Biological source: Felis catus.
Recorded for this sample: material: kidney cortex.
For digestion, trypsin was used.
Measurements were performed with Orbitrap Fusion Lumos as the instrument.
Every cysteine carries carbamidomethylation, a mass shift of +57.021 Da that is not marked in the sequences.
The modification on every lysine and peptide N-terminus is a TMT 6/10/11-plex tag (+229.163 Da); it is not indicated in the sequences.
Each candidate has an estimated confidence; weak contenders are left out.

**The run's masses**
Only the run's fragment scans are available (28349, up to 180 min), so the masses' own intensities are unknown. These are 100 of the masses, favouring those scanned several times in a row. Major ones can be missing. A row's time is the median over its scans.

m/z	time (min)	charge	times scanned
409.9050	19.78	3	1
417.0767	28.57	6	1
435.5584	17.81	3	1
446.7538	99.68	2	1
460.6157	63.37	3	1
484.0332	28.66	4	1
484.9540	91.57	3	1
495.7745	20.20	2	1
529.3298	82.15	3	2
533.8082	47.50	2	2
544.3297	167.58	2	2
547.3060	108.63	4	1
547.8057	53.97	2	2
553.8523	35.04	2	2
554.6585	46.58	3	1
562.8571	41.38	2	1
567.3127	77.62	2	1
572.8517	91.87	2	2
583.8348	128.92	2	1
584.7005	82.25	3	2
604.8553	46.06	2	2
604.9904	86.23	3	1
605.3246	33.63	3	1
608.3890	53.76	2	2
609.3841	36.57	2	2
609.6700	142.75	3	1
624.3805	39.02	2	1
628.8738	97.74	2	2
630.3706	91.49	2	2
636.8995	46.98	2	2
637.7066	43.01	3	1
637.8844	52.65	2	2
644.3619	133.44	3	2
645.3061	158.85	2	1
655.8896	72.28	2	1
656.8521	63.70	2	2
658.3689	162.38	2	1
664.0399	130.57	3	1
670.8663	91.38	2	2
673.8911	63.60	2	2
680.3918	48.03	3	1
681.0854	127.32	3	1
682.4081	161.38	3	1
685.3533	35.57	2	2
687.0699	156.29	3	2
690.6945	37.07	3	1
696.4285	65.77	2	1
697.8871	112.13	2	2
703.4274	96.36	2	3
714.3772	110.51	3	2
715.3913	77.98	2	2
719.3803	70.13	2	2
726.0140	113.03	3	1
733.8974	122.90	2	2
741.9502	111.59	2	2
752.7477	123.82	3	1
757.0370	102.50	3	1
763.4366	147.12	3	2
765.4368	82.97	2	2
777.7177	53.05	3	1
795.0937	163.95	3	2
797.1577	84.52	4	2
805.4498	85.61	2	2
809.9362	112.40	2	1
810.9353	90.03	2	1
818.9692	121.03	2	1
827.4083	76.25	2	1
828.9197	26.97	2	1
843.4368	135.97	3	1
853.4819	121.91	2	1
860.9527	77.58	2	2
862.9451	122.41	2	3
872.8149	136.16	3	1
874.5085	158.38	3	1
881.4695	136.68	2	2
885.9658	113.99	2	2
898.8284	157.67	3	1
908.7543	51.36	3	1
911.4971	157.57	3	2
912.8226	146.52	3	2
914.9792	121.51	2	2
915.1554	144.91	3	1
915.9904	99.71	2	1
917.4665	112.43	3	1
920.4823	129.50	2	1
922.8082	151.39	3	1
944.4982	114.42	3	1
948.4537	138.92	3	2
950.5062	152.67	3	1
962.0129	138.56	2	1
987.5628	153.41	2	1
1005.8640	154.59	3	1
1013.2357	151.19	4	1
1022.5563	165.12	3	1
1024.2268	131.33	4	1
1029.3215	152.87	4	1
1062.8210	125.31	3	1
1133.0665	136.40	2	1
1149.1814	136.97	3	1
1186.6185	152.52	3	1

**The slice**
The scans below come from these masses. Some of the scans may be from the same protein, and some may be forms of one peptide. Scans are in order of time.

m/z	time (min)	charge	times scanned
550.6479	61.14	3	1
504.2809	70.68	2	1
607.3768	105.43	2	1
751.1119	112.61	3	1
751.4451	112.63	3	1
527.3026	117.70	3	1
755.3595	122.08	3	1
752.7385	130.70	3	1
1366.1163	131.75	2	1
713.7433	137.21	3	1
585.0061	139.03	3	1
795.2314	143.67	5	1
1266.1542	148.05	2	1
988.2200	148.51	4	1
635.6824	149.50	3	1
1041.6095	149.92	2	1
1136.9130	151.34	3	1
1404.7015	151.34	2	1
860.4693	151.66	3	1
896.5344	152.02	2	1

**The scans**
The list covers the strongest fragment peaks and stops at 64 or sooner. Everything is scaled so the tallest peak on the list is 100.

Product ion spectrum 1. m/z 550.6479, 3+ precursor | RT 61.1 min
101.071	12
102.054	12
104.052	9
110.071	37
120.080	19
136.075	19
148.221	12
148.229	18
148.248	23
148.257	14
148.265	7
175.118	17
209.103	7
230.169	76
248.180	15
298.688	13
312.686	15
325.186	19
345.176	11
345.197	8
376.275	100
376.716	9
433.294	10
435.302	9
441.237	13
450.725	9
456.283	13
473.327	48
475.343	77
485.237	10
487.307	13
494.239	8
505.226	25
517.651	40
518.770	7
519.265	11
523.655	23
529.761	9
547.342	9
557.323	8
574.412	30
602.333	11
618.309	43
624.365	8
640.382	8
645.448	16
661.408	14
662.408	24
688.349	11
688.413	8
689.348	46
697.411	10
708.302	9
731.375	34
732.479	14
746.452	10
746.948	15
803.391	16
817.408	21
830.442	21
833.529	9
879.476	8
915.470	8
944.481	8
Peptide call: N[+0.9840]CIAQTSAVVK
Confidence: secure
From: Protein MIX23 (MIX23, A0ABI7YVM6)
Assigned peaks: 376.275: y1, 475.343: y2, 574.412: y3, 645.448: y4, 732.479: y5, 833.529: y6, 345.197: b1, 505.226: b2, 618.309: b3, 689.348: b4, 817.408: b5, 101.071: imm Q, 230.169: tag ion

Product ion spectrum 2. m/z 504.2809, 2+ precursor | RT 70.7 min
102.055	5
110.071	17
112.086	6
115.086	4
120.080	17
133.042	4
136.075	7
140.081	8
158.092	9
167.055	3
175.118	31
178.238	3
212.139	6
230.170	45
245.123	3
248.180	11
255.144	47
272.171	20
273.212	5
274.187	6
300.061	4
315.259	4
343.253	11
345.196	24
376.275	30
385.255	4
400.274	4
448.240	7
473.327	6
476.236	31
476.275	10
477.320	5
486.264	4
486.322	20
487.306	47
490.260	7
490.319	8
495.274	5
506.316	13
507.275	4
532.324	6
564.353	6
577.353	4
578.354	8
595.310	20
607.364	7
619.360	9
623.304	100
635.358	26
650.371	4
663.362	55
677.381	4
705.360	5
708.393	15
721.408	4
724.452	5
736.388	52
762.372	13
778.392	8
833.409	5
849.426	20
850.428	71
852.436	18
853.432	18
Peptide call: no peptide assigned

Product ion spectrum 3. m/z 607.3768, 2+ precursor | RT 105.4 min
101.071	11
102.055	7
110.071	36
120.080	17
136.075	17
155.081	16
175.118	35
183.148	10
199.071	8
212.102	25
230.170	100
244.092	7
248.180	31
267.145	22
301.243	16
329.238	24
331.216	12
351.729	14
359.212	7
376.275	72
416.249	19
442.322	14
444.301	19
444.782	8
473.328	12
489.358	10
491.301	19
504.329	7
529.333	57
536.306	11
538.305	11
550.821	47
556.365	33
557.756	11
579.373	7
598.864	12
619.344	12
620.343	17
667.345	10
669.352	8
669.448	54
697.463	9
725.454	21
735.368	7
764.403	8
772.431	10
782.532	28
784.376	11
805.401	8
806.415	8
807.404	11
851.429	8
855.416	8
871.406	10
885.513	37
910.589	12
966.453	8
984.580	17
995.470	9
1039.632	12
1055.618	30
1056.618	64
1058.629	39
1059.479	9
Peptide call: VINLLQER
Confidence: secure
From: a variant or close relative of SEC24 homolog B, COPII coat complex component (SEC24B, A0ABI7Y130)
Assigned peaks: 175.118: y1, 772.431: y6, 885.513: y7, 329.238: b1, 442.322: b2, 556.365: b3, 669.448: b4, 782.532: b5, 910.589: b6, 1039.632: b7, 301.243: a1, 598.864: precursor-NH3^2, 101.071: imm Q, 102.055: imm E, 230.170: tag ion

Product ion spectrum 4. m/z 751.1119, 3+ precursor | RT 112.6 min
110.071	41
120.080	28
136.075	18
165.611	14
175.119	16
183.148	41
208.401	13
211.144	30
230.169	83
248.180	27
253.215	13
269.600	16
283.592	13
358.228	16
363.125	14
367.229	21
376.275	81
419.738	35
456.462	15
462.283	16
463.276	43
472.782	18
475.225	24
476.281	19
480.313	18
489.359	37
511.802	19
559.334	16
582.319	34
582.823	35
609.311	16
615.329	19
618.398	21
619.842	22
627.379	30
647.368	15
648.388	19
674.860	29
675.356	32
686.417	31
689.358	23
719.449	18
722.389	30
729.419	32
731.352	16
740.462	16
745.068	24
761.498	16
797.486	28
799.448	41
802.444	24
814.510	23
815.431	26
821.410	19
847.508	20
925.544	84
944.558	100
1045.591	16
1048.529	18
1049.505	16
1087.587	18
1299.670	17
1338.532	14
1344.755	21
Peptide call: HLFLGQPIATPGATEIK
Confidence: secure
From: Alpha-L-fucosidase (FUCA2, A0ABI7WXS8)
Assigned peaks: 376.275: y1, 489.359: y2, 618.398: y3, 719.449: y4, 847.508: y6, 944.558: y7, 472.782: y7^2, 367.229: b1, 480.313: b2, 627.379: b3, 740.462: b4, 797.486: b5, 925.544: b6, 463.276: b6^2, 511.802: b7^2, 559.334: b8-H2O^2, 110.071: imm H, 120.080: imm F, 230.169: tag ion

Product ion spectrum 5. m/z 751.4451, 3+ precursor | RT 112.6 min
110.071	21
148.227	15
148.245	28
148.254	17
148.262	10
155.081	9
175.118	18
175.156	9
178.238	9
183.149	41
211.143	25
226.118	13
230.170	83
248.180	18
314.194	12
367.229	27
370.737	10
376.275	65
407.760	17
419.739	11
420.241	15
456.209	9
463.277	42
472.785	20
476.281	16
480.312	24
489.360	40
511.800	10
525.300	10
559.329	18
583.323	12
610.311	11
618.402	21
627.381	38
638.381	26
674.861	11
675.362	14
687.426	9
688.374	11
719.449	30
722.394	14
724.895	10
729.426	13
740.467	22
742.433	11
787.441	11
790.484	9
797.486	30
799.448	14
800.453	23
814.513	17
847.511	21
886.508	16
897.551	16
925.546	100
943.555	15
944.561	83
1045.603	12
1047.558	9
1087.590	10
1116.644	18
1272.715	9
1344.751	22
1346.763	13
Peptide call: HLFLGQPIATPGATEIK at M+1
Confidence: secure
From: Alpha-L-fucosidase (FUCA2, A0ABI7WXS8)
Assigned peaks: 376.275: y1, 489.360: y2, 618.402: y3, 719.449: y4, 790.484: y5, 847.511: y6, 944.561: y7, 472.785: y7^2, 1045.603: y8, 1116.644: y9, 886.508: y15^2, 367.229: b1, 480.312: b2, 627.381: b3, 314.194: b3^2, 740.467: b4, 370.737: b4^2, 797.486: b5, 925.546: b6, 463.277: b6^2, 511.800: b7^2, 897.551: a6, 155.081: int PG, 183.149: int PI-CO, 211.143: int PI, 226.118: int QP, 456.209: int PGATE, 110.071: imm H, 230.170: tag ion

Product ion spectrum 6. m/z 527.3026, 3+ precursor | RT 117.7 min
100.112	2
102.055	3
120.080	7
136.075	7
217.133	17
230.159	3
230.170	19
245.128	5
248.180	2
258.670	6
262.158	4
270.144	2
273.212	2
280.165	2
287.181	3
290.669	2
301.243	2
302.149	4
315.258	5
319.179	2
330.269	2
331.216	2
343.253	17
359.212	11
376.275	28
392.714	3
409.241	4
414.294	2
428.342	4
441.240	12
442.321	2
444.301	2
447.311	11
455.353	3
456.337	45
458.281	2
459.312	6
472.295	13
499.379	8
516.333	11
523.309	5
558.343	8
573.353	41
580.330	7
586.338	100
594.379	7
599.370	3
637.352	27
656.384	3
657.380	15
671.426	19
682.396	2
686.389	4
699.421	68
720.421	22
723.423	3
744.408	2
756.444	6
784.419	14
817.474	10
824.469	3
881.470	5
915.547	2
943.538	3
Peptide call: ELNLPFGGM[+15.9949]K
Confidence: secure
From: Aldehyde dehydrogenase domain-containing protein (ALDH8A1, A0ABI7X8L8)
Assigned peaks: 376.275: y1, 523.309: y2, 262.158: y2^2, 580.330: y3, 290.669: y3^2, 637.352: y4, 319.179: y4^2, 784.419: y5, 392.714: y5^2, 881.470: y6, 441.240: y6^2, 359.212: b1, 472.295: b2, 586.338: b3, 699.421: b4, 943.538: b6, 459.312: y2-CH4SO, 230.159: y2-CH4SO^2, 516.333: y3-CH4SO, 258.670: y3-CH4SO^2, 573.353: y4-CH4SO, 287.181: y4-CH4SO^2, 720.421: y5-CH4SO, 817.474: y6-CH4SO, 409.241: y6-CH4SO^2, 682.396: b4-NH3, 331.216: a1, 444.301: a2, 558.343: a3, 671.426: a4, 915.547: a6, 217.133: int PF-CO, 245.128: int PF, 302.149: int PFG, 102.055: imm E, 120.080: imm F, 230.170: tag ion

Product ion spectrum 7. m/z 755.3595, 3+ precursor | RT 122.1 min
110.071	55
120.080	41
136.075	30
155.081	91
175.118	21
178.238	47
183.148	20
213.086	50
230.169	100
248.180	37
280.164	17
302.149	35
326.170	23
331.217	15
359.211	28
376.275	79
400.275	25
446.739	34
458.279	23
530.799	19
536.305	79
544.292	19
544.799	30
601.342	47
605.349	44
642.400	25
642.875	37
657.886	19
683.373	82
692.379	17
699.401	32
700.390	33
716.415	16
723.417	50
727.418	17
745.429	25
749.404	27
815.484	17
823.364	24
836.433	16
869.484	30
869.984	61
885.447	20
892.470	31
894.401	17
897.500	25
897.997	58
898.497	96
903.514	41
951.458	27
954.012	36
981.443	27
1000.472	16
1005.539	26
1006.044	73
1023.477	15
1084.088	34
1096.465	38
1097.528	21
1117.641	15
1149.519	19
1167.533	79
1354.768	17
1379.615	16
Peptide call: EVFSGSDTDPDMAFCK
Confidence: secure
From: procollagen-lysine 5-dioxygenase (PLOD3, A0ABI7W8X2)
Assigned peaks: 376.275: y1, 536.305: y2, 683.373: y3, 885.447: y5, 1000.472: y6, 1097.528: y7, 359.211: b1, 458.279: b2, 605.349: b3, 692.379: b4, 749.404: b5, 836.433: b6, 951.458: b7, 1167.533: b9, 1379.615: b11, 1149.519: b9-H2O, 331.217: a1, 120.080: imm F, 230.169: tag ion

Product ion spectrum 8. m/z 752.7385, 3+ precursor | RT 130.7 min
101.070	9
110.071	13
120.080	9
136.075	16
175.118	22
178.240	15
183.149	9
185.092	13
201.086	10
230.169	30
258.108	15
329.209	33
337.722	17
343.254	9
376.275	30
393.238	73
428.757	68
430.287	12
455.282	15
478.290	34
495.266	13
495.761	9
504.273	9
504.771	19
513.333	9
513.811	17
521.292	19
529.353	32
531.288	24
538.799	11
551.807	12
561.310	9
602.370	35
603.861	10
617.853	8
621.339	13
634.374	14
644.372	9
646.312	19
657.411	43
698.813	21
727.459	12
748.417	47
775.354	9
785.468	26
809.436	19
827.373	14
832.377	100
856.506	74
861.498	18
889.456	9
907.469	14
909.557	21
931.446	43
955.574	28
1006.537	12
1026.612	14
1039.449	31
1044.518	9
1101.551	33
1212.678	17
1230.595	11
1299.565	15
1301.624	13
Peptide call: LSVQQAVAEGLVGEDVQER
Confidence: secure
From: Epiplakin 1 (EPPK1, A0ABI7VST6)
Assigned peaks: 175.118: y1, 531.288: y4, 646.312: y5, 775.354: y6, 832.377: y7, 931.446: y8, 1044.518: y9, 1101.551: y10, 1230.595: y11, 1301.624: y12, 343.254: b1, 430.287: b2, 529.353: b3, 657.411: b4, 785.468: b5, 856.506: b6, 955.574: b7, 1026.612: b8, 1212.678: b10, 258.108: int AEG, 101.070: imm Q, 230.169: tag ion

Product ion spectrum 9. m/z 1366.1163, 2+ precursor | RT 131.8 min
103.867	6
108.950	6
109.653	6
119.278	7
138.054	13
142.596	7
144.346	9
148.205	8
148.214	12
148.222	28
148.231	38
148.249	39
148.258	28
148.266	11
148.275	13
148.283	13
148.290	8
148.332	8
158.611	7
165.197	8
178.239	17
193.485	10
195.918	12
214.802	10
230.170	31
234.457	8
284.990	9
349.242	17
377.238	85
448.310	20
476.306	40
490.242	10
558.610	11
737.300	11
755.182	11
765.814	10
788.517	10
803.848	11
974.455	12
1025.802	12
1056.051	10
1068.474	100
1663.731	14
Peptide call: FVPCSSYIDSYDPSTGEVYCR
Confidence: uncertain
From: Aldehyde dehydrogenase domain-containing protein (ALDH8A1, A0ABI7X8L8), if the peptide is right
Assigned peaks: 1068.474: y9, 377.238: b1, 476.306: b2, 1663.731: b12, 765.814: y13-H2O^2, 349.242: a1, 448.310: a2, 230.170: tag ion

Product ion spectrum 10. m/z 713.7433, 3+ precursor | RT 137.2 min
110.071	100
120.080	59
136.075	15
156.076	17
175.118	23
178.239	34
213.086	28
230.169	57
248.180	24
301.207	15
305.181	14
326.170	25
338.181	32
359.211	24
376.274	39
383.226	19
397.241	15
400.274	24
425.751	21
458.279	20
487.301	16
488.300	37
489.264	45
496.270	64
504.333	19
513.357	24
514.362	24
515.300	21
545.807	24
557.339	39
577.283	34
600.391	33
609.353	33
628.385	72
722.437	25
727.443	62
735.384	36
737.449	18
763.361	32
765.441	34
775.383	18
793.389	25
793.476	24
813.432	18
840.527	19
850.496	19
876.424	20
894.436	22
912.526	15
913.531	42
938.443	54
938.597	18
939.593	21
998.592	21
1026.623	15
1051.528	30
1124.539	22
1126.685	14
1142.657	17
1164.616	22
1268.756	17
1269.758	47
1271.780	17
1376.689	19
Peptide call: EHLLAGFGSGTLGLPALTR
Confidence: secure
From: Epiplakin 1 (EPPK1, A0ABI7VST6)
Assigned peaks: 175.118: y1, 557.339: y5, 727.443: y7, 840.527: y8, 998.592: y10, 1142.657: y12, 359.211: b1, 496.270: b2, 609.353: b3, 305.181: b3^2, 722.437: b4, 793.476: b5, 397.241: b5^2, 850.496: b6, 425.751: b6^2, 383.226: int PALT, 110.071: imm H, 120.080: imm F, 230.169: tag ion
Likely interfering peptide: LDGLHPDLIYNVSWNR [z=3] - 458.279: b2, 515.300: b3, 628.385: b4, 765.441: b5, 775.383: y6, 938.443: y7, 1051.528: y8, 1164.616: y9, 1376.689: y11

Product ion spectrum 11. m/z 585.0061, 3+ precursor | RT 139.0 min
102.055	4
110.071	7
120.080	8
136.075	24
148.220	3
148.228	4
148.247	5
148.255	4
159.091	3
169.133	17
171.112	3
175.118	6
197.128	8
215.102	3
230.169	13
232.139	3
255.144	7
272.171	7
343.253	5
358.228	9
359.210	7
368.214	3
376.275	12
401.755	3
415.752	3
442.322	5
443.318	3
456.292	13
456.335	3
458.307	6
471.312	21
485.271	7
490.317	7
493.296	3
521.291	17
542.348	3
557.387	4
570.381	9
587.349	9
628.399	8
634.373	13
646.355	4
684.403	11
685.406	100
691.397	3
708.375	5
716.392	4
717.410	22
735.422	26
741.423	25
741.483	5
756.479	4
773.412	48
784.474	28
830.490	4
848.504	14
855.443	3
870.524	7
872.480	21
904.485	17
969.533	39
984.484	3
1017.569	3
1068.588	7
Peptide call: no reliable match

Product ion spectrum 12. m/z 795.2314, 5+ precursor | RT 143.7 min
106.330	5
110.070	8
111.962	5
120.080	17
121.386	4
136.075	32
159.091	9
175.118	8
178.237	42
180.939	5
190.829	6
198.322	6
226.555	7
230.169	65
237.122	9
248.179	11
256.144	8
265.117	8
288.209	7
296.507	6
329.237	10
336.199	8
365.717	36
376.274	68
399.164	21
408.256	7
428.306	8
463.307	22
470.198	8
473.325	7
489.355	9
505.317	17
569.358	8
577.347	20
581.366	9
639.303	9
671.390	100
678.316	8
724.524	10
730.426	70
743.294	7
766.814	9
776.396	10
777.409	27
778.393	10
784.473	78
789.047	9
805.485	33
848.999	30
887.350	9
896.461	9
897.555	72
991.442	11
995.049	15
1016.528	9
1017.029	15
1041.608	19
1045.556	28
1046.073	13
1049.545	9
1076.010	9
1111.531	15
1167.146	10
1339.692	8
Peptide call: VVQDLIPWDAGTDSGVTYESPNKPTIPQEK
Confidence: probable
From: Spondin-1 (SPON1, A0ABI7XIF1)
Assigned peaks: 376.274: y1, 505.317: y2, 730.426: y4, 365.717: y4^2, 1041.608: y7, 805.485: y10^2, 848.999: y11^2, 995.049: y13^2, 1167.146: y17^2, 329.237: b1, 428.306: b2, 671.390: b4, 784.473: b5, 897.555: b6, 237.122: int TY-CO, 265.117: int TY, 399.164: int PWD, 470.198: int PWDA, 569.358: int PNK, 136.075: imm Y, 159.091: imm W, 230.169: tag ion

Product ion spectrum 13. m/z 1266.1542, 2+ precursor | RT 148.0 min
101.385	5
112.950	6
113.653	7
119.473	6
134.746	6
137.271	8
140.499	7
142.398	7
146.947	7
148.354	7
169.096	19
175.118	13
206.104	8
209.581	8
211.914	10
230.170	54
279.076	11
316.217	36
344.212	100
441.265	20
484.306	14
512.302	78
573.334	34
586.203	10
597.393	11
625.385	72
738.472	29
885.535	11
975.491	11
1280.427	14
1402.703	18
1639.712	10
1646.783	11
Peptide call: NPAIIFEDANLEECIPTTVR
Confidence: secure
From: Aldehyde dehydrogenase domain-containing protein (ALDH8A1, A0ABI7X8L8)
Assigned peaks: 175.118: y1, 573.334: y5, 975.491: y8, 1402.703: y12, 344.212: b1, 441.265: b2, 512.302: b3, 625.385: b4, 738.472: b5, 885.535: b6, 316.217: a1, 484.306: a3, 597.393: a4, 169.096: int PA, 230.170: tag ion

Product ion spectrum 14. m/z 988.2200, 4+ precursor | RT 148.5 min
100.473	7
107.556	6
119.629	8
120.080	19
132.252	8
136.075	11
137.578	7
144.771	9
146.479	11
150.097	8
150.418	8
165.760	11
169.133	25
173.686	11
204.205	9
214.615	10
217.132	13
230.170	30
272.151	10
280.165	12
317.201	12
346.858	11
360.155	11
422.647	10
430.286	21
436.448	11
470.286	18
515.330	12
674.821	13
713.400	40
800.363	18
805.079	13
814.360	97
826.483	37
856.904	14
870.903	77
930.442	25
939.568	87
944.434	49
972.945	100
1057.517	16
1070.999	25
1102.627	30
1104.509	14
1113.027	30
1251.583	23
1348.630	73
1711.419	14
Peptide call: DESCCMKEEIFGPVTCVVPFDSEEEVIQR at M+2
Confidence: probable
From: Aldehyde dehydrogenase domain-containing protein (ALDH8A1, A0ABI7X8L8)
Assigned peaks: 515.330: y4, 1104.509: y9, 1251.583: y10, 1348.630: y11, 674.821: y11^2, 814.360: b9^2, 870.903: b10^2, 944.434: b11^2, 972.945: b12^2, 1070.999: b14^2, 1113.027: b15-NH3^2, 317.201: a1, 360.155: int PFD, 120.080: imm F, 230.170: tag ion

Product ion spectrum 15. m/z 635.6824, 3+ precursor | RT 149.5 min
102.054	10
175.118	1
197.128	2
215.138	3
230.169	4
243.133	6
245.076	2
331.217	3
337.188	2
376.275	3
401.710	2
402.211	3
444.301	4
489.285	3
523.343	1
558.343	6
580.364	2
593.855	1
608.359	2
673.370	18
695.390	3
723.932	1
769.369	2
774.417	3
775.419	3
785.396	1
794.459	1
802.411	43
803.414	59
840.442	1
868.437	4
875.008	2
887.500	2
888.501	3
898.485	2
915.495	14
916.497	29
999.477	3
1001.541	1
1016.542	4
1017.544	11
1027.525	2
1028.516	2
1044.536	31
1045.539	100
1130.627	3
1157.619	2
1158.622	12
Peptide call: not identified

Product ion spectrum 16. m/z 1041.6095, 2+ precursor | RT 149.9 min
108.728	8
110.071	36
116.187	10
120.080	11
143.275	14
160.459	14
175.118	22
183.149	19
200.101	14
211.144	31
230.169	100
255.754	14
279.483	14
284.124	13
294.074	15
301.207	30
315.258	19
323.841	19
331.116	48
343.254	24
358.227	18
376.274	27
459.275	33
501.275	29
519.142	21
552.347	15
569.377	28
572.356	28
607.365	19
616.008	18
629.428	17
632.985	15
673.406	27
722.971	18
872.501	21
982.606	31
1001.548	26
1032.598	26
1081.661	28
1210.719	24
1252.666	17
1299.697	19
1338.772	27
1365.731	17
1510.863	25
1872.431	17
Peptide call: AGTLTAQEVGAALTPLLAR
Confidence: secure
From: Epiplakin 1 (EPPK1, A0ABI7VST6)
Assigned peaks: 175.118: y1, 569.377: y5, 982.606: y10, 1081.661: y11, 1210.719: y12, 1338.772: y13, 1510.863: y15, 301.207: b1, 358.227: b2, 459.275: b3, 572.356: b4, 673.406: b5, 872.501: b7, 1001.548: b8, 1299.697: b12, 552.347: y5-NH3, 1032.598: precursor-H2O^2, 183.149: int PL-CO, 200.101: int AQ, 211.144: int PL, 230.169: tag ion

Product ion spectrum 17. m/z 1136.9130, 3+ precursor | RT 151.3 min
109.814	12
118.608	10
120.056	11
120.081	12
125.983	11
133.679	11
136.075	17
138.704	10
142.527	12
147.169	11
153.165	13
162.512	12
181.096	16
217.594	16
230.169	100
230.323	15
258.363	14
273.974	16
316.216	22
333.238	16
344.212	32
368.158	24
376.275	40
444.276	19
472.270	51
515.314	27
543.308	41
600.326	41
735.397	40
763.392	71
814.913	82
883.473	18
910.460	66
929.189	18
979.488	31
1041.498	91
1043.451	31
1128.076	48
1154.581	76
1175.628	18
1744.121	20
Peptide call: NQAGYFMLPTVITDIKDESCCMK
Confidence: secure
From: Aldehyde dehydrogenase domain-containing protein (ALDH8A1, A0ABI7X8L8)
Assigned peaks: 376.275: y1, 1043.451: y6, 814.913: y9^2, 979.488: y12^2, 1128.076: y15^2, 344.212: b1, 472.270: b2, 543.308: b3, 600.326: b4, 763.392: b5, 910.460: b6, 1041.498: b7, 1154.581: b8, 316.216: a1, 444.276: a2, 515.314: a3, 735.397: a5, 368.158: int GYF, 120.081: imm F, 136.075: imm Y, 230.169: tag ion

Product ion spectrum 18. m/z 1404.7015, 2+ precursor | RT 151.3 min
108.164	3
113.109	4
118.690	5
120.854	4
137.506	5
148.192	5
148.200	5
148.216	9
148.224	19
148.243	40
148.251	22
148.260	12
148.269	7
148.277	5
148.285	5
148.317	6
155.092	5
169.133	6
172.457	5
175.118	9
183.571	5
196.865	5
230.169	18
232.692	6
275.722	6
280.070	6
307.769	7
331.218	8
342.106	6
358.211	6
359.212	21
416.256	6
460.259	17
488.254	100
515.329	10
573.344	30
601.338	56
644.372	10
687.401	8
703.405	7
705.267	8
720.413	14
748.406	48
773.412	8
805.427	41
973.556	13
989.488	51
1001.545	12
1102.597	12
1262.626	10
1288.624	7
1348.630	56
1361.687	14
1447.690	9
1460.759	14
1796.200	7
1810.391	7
Peptide call: EEIFGPVTCVVPFDSEEEVIQR
Confidence: secure
From: Aldehyde dehydrogenase domain-containing protein (ALDH8A1, A0ABI7X8L8)
Assigned peaks: 175.118: y1, 416.256: y3, 515.329: y4, 644.372: y5, 773.412: y6, 989.488: y8, 1348.630: y11, 1447.690: y12, 359.212: b1, 488.254: b2, 601.338: b3, 748.406: b4, 805.427: b5, 1001.545: b7, 1102.597: b8, 1262.626: b9, 1361.687: b10, 1460.759: b11, 331.218: a1, 460.259: a2, 573.344: a3, 720.413: a4, 973.556: a7, 705.267: int PFDSEE, 230.169: tag ion

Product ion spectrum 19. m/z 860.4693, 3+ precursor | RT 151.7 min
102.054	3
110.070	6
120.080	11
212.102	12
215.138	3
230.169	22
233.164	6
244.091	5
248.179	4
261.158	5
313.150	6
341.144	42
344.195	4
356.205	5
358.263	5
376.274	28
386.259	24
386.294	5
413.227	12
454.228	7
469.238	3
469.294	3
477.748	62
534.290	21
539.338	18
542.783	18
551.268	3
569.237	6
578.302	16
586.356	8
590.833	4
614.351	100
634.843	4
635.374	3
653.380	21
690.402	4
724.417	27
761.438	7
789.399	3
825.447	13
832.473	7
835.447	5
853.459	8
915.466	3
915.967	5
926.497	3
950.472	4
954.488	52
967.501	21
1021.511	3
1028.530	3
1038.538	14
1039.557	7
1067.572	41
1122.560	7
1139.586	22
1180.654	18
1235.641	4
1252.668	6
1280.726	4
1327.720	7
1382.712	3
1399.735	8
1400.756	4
Peptide call: GVPMPNELIFITANEANYK
Confidence: secure
From: Alpha-2-macroglobulin (A2M, A0ABI7YCN6)
Assigned peaks: 376.274: y1, 539.338: y2, 653.380: y3, 724.417: y4, 853.459: y5, 967.501: y6, 1038.538: y7, 1139.586: y8, 1252.668: y9, 1399.735: y10, 386.259: b2, 614.351: b4, 825.447: b6, 954.488: b7, 1067.572: b8, 1180.654: b9, 1327.720: b10, 635.374: y3-H2O, 835.447: y5-H2O, 950.472: y6-NH3, 1021.511: y7-NH3, 1122.560: y8-NH3, 1235.641: y9-NH3, 1382.712: y10-NH3, 358.263: a2, 586.356: a4, 926.497: a7, 212.102: int PN, 215.138: int IT, 233.164: int IF-CO, 244.091: int NE, 261.158: int IF, 341.144: int PNE, 454.228: int PNEL, 569.237: int PMPNE, 102.054: imm E, 120.080: imm F, 230.169: tag ion

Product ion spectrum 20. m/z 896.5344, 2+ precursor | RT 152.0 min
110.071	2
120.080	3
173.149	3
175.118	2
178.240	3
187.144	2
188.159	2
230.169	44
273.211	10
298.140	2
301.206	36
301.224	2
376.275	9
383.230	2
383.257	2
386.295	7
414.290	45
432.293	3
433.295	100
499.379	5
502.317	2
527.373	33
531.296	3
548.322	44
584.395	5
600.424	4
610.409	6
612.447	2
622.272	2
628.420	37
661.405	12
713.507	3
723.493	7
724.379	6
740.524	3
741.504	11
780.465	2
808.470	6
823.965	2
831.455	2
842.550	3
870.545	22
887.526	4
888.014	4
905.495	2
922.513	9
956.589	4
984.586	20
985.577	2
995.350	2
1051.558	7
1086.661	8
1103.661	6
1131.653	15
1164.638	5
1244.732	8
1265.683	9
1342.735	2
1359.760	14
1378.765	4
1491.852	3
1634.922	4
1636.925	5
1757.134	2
Peptide call: ALLTLENFIN[+0.9840]GK
Confidence: secure
From: Aldehyde dehydrogenase domain-containing protein (ALDH8A1, A0ABI7X8L8)
Assigned peaks: 376.275: y1, 433.295: y2, 548.322: y3, 661.405: y4, 808.470: y5, 922.513: y6, 1051.558: y7, 1164.638: y8, 1265.683: y9, 1378.765: y10, 1491.852: y11, 301.206: b1, 414.290: b2, 527.373: b3, 628.420: b4, 741.504: b5, 870.545: b6, 984.586: b7, 1131.653: b8, 1244.732: b9, 1359.760: b10, 531.296: y3-NH3, 905.495: y6-NH3, 610.409: b4-H2O, 723.493: b5-H2O, 1342.735: b10-NH3, 273.211: a1, 386.295: a2, 499.379: a3, 600.424: a4, 713.507: a5, 842.550: a6, 956.589: a7, 1103.661: a8, 887.526: precursor-H2O^2, 888.014: precursor-NH3^2, 120.080: imm F, 230.169: tag ion

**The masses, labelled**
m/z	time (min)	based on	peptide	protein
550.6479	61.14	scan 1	N[+0.9840]CIAQTSAVVK	MIX23
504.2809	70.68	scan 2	unlabelled	-
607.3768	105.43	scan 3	VINLLQER	a variant or close relative of SEC24B
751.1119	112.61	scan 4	HLFLGQPIATPGATEIK	FUCA2
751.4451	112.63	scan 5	HLFLGQPIATPGATEIK at M+1	FUCA2
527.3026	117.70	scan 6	ELNLPFGGM[+15.9949]K	ALDH8A1
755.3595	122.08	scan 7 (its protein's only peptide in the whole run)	EVFSGSDTDPDMAFCK	PLOD3 (rests on one peptide)
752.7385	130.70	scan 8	LSVQQAVAEGLVGEDVQER	EPPK1
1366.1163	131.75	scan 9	FVPCSSYIDSYDPSTGEVYCR (uncertain)	ALDH8A1, if the peptide is right
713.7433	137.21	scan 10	EHLLAGFGSGTLGLPALTR	EPPK1
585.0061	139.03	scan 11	unlabelled	-
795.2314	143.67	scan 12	VVQDLIPWDAGTDSGVTYESPNKPTIPQEK	SPON1
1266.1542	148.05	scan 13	NPAIIFEDANLEECIPTTVR	ALDH8A1
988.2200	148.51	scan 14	DESCCMKEEIFGPVTCVVPFDSEEEVIQR at M+2	ALDH8A1
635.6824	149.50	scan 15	unlabelled	-
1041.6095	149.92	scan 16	AGTLTAQEVGAALTPLLAR	EPPK1
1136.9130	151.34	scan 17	NQAGYFMLPTVITDIKDESCCMK	ALDH8A1
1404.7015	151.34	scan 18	EEIFGPVTCVVPFDSEEEVIQR	ALDH8A1
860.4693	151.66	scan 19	GVPMPNELIFITANEANYK	A2M
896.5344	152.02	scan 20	ALLTLENFIN[+0.9840]GK	ALDH8A1

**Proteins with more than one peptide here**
- Scans 6, 13, 14, 17, 18 and 20: 6 peptides of Aldehyde dehydrogenase domain-containing protein (ALDH8A1, A0ABI7X8L8). These scans cover residues 37-48, 289-308, 398-442 and 483-492 of its 518 residues. Scan 9 may belong here too.
- Scans 8, 10 and 16: 3 peptides of Epiplakin 1 (EPPK1, A0ABI7VST6). These scans cover residues 1953-1971, 2481-2499 and 2550-2568 of its 5019 residues.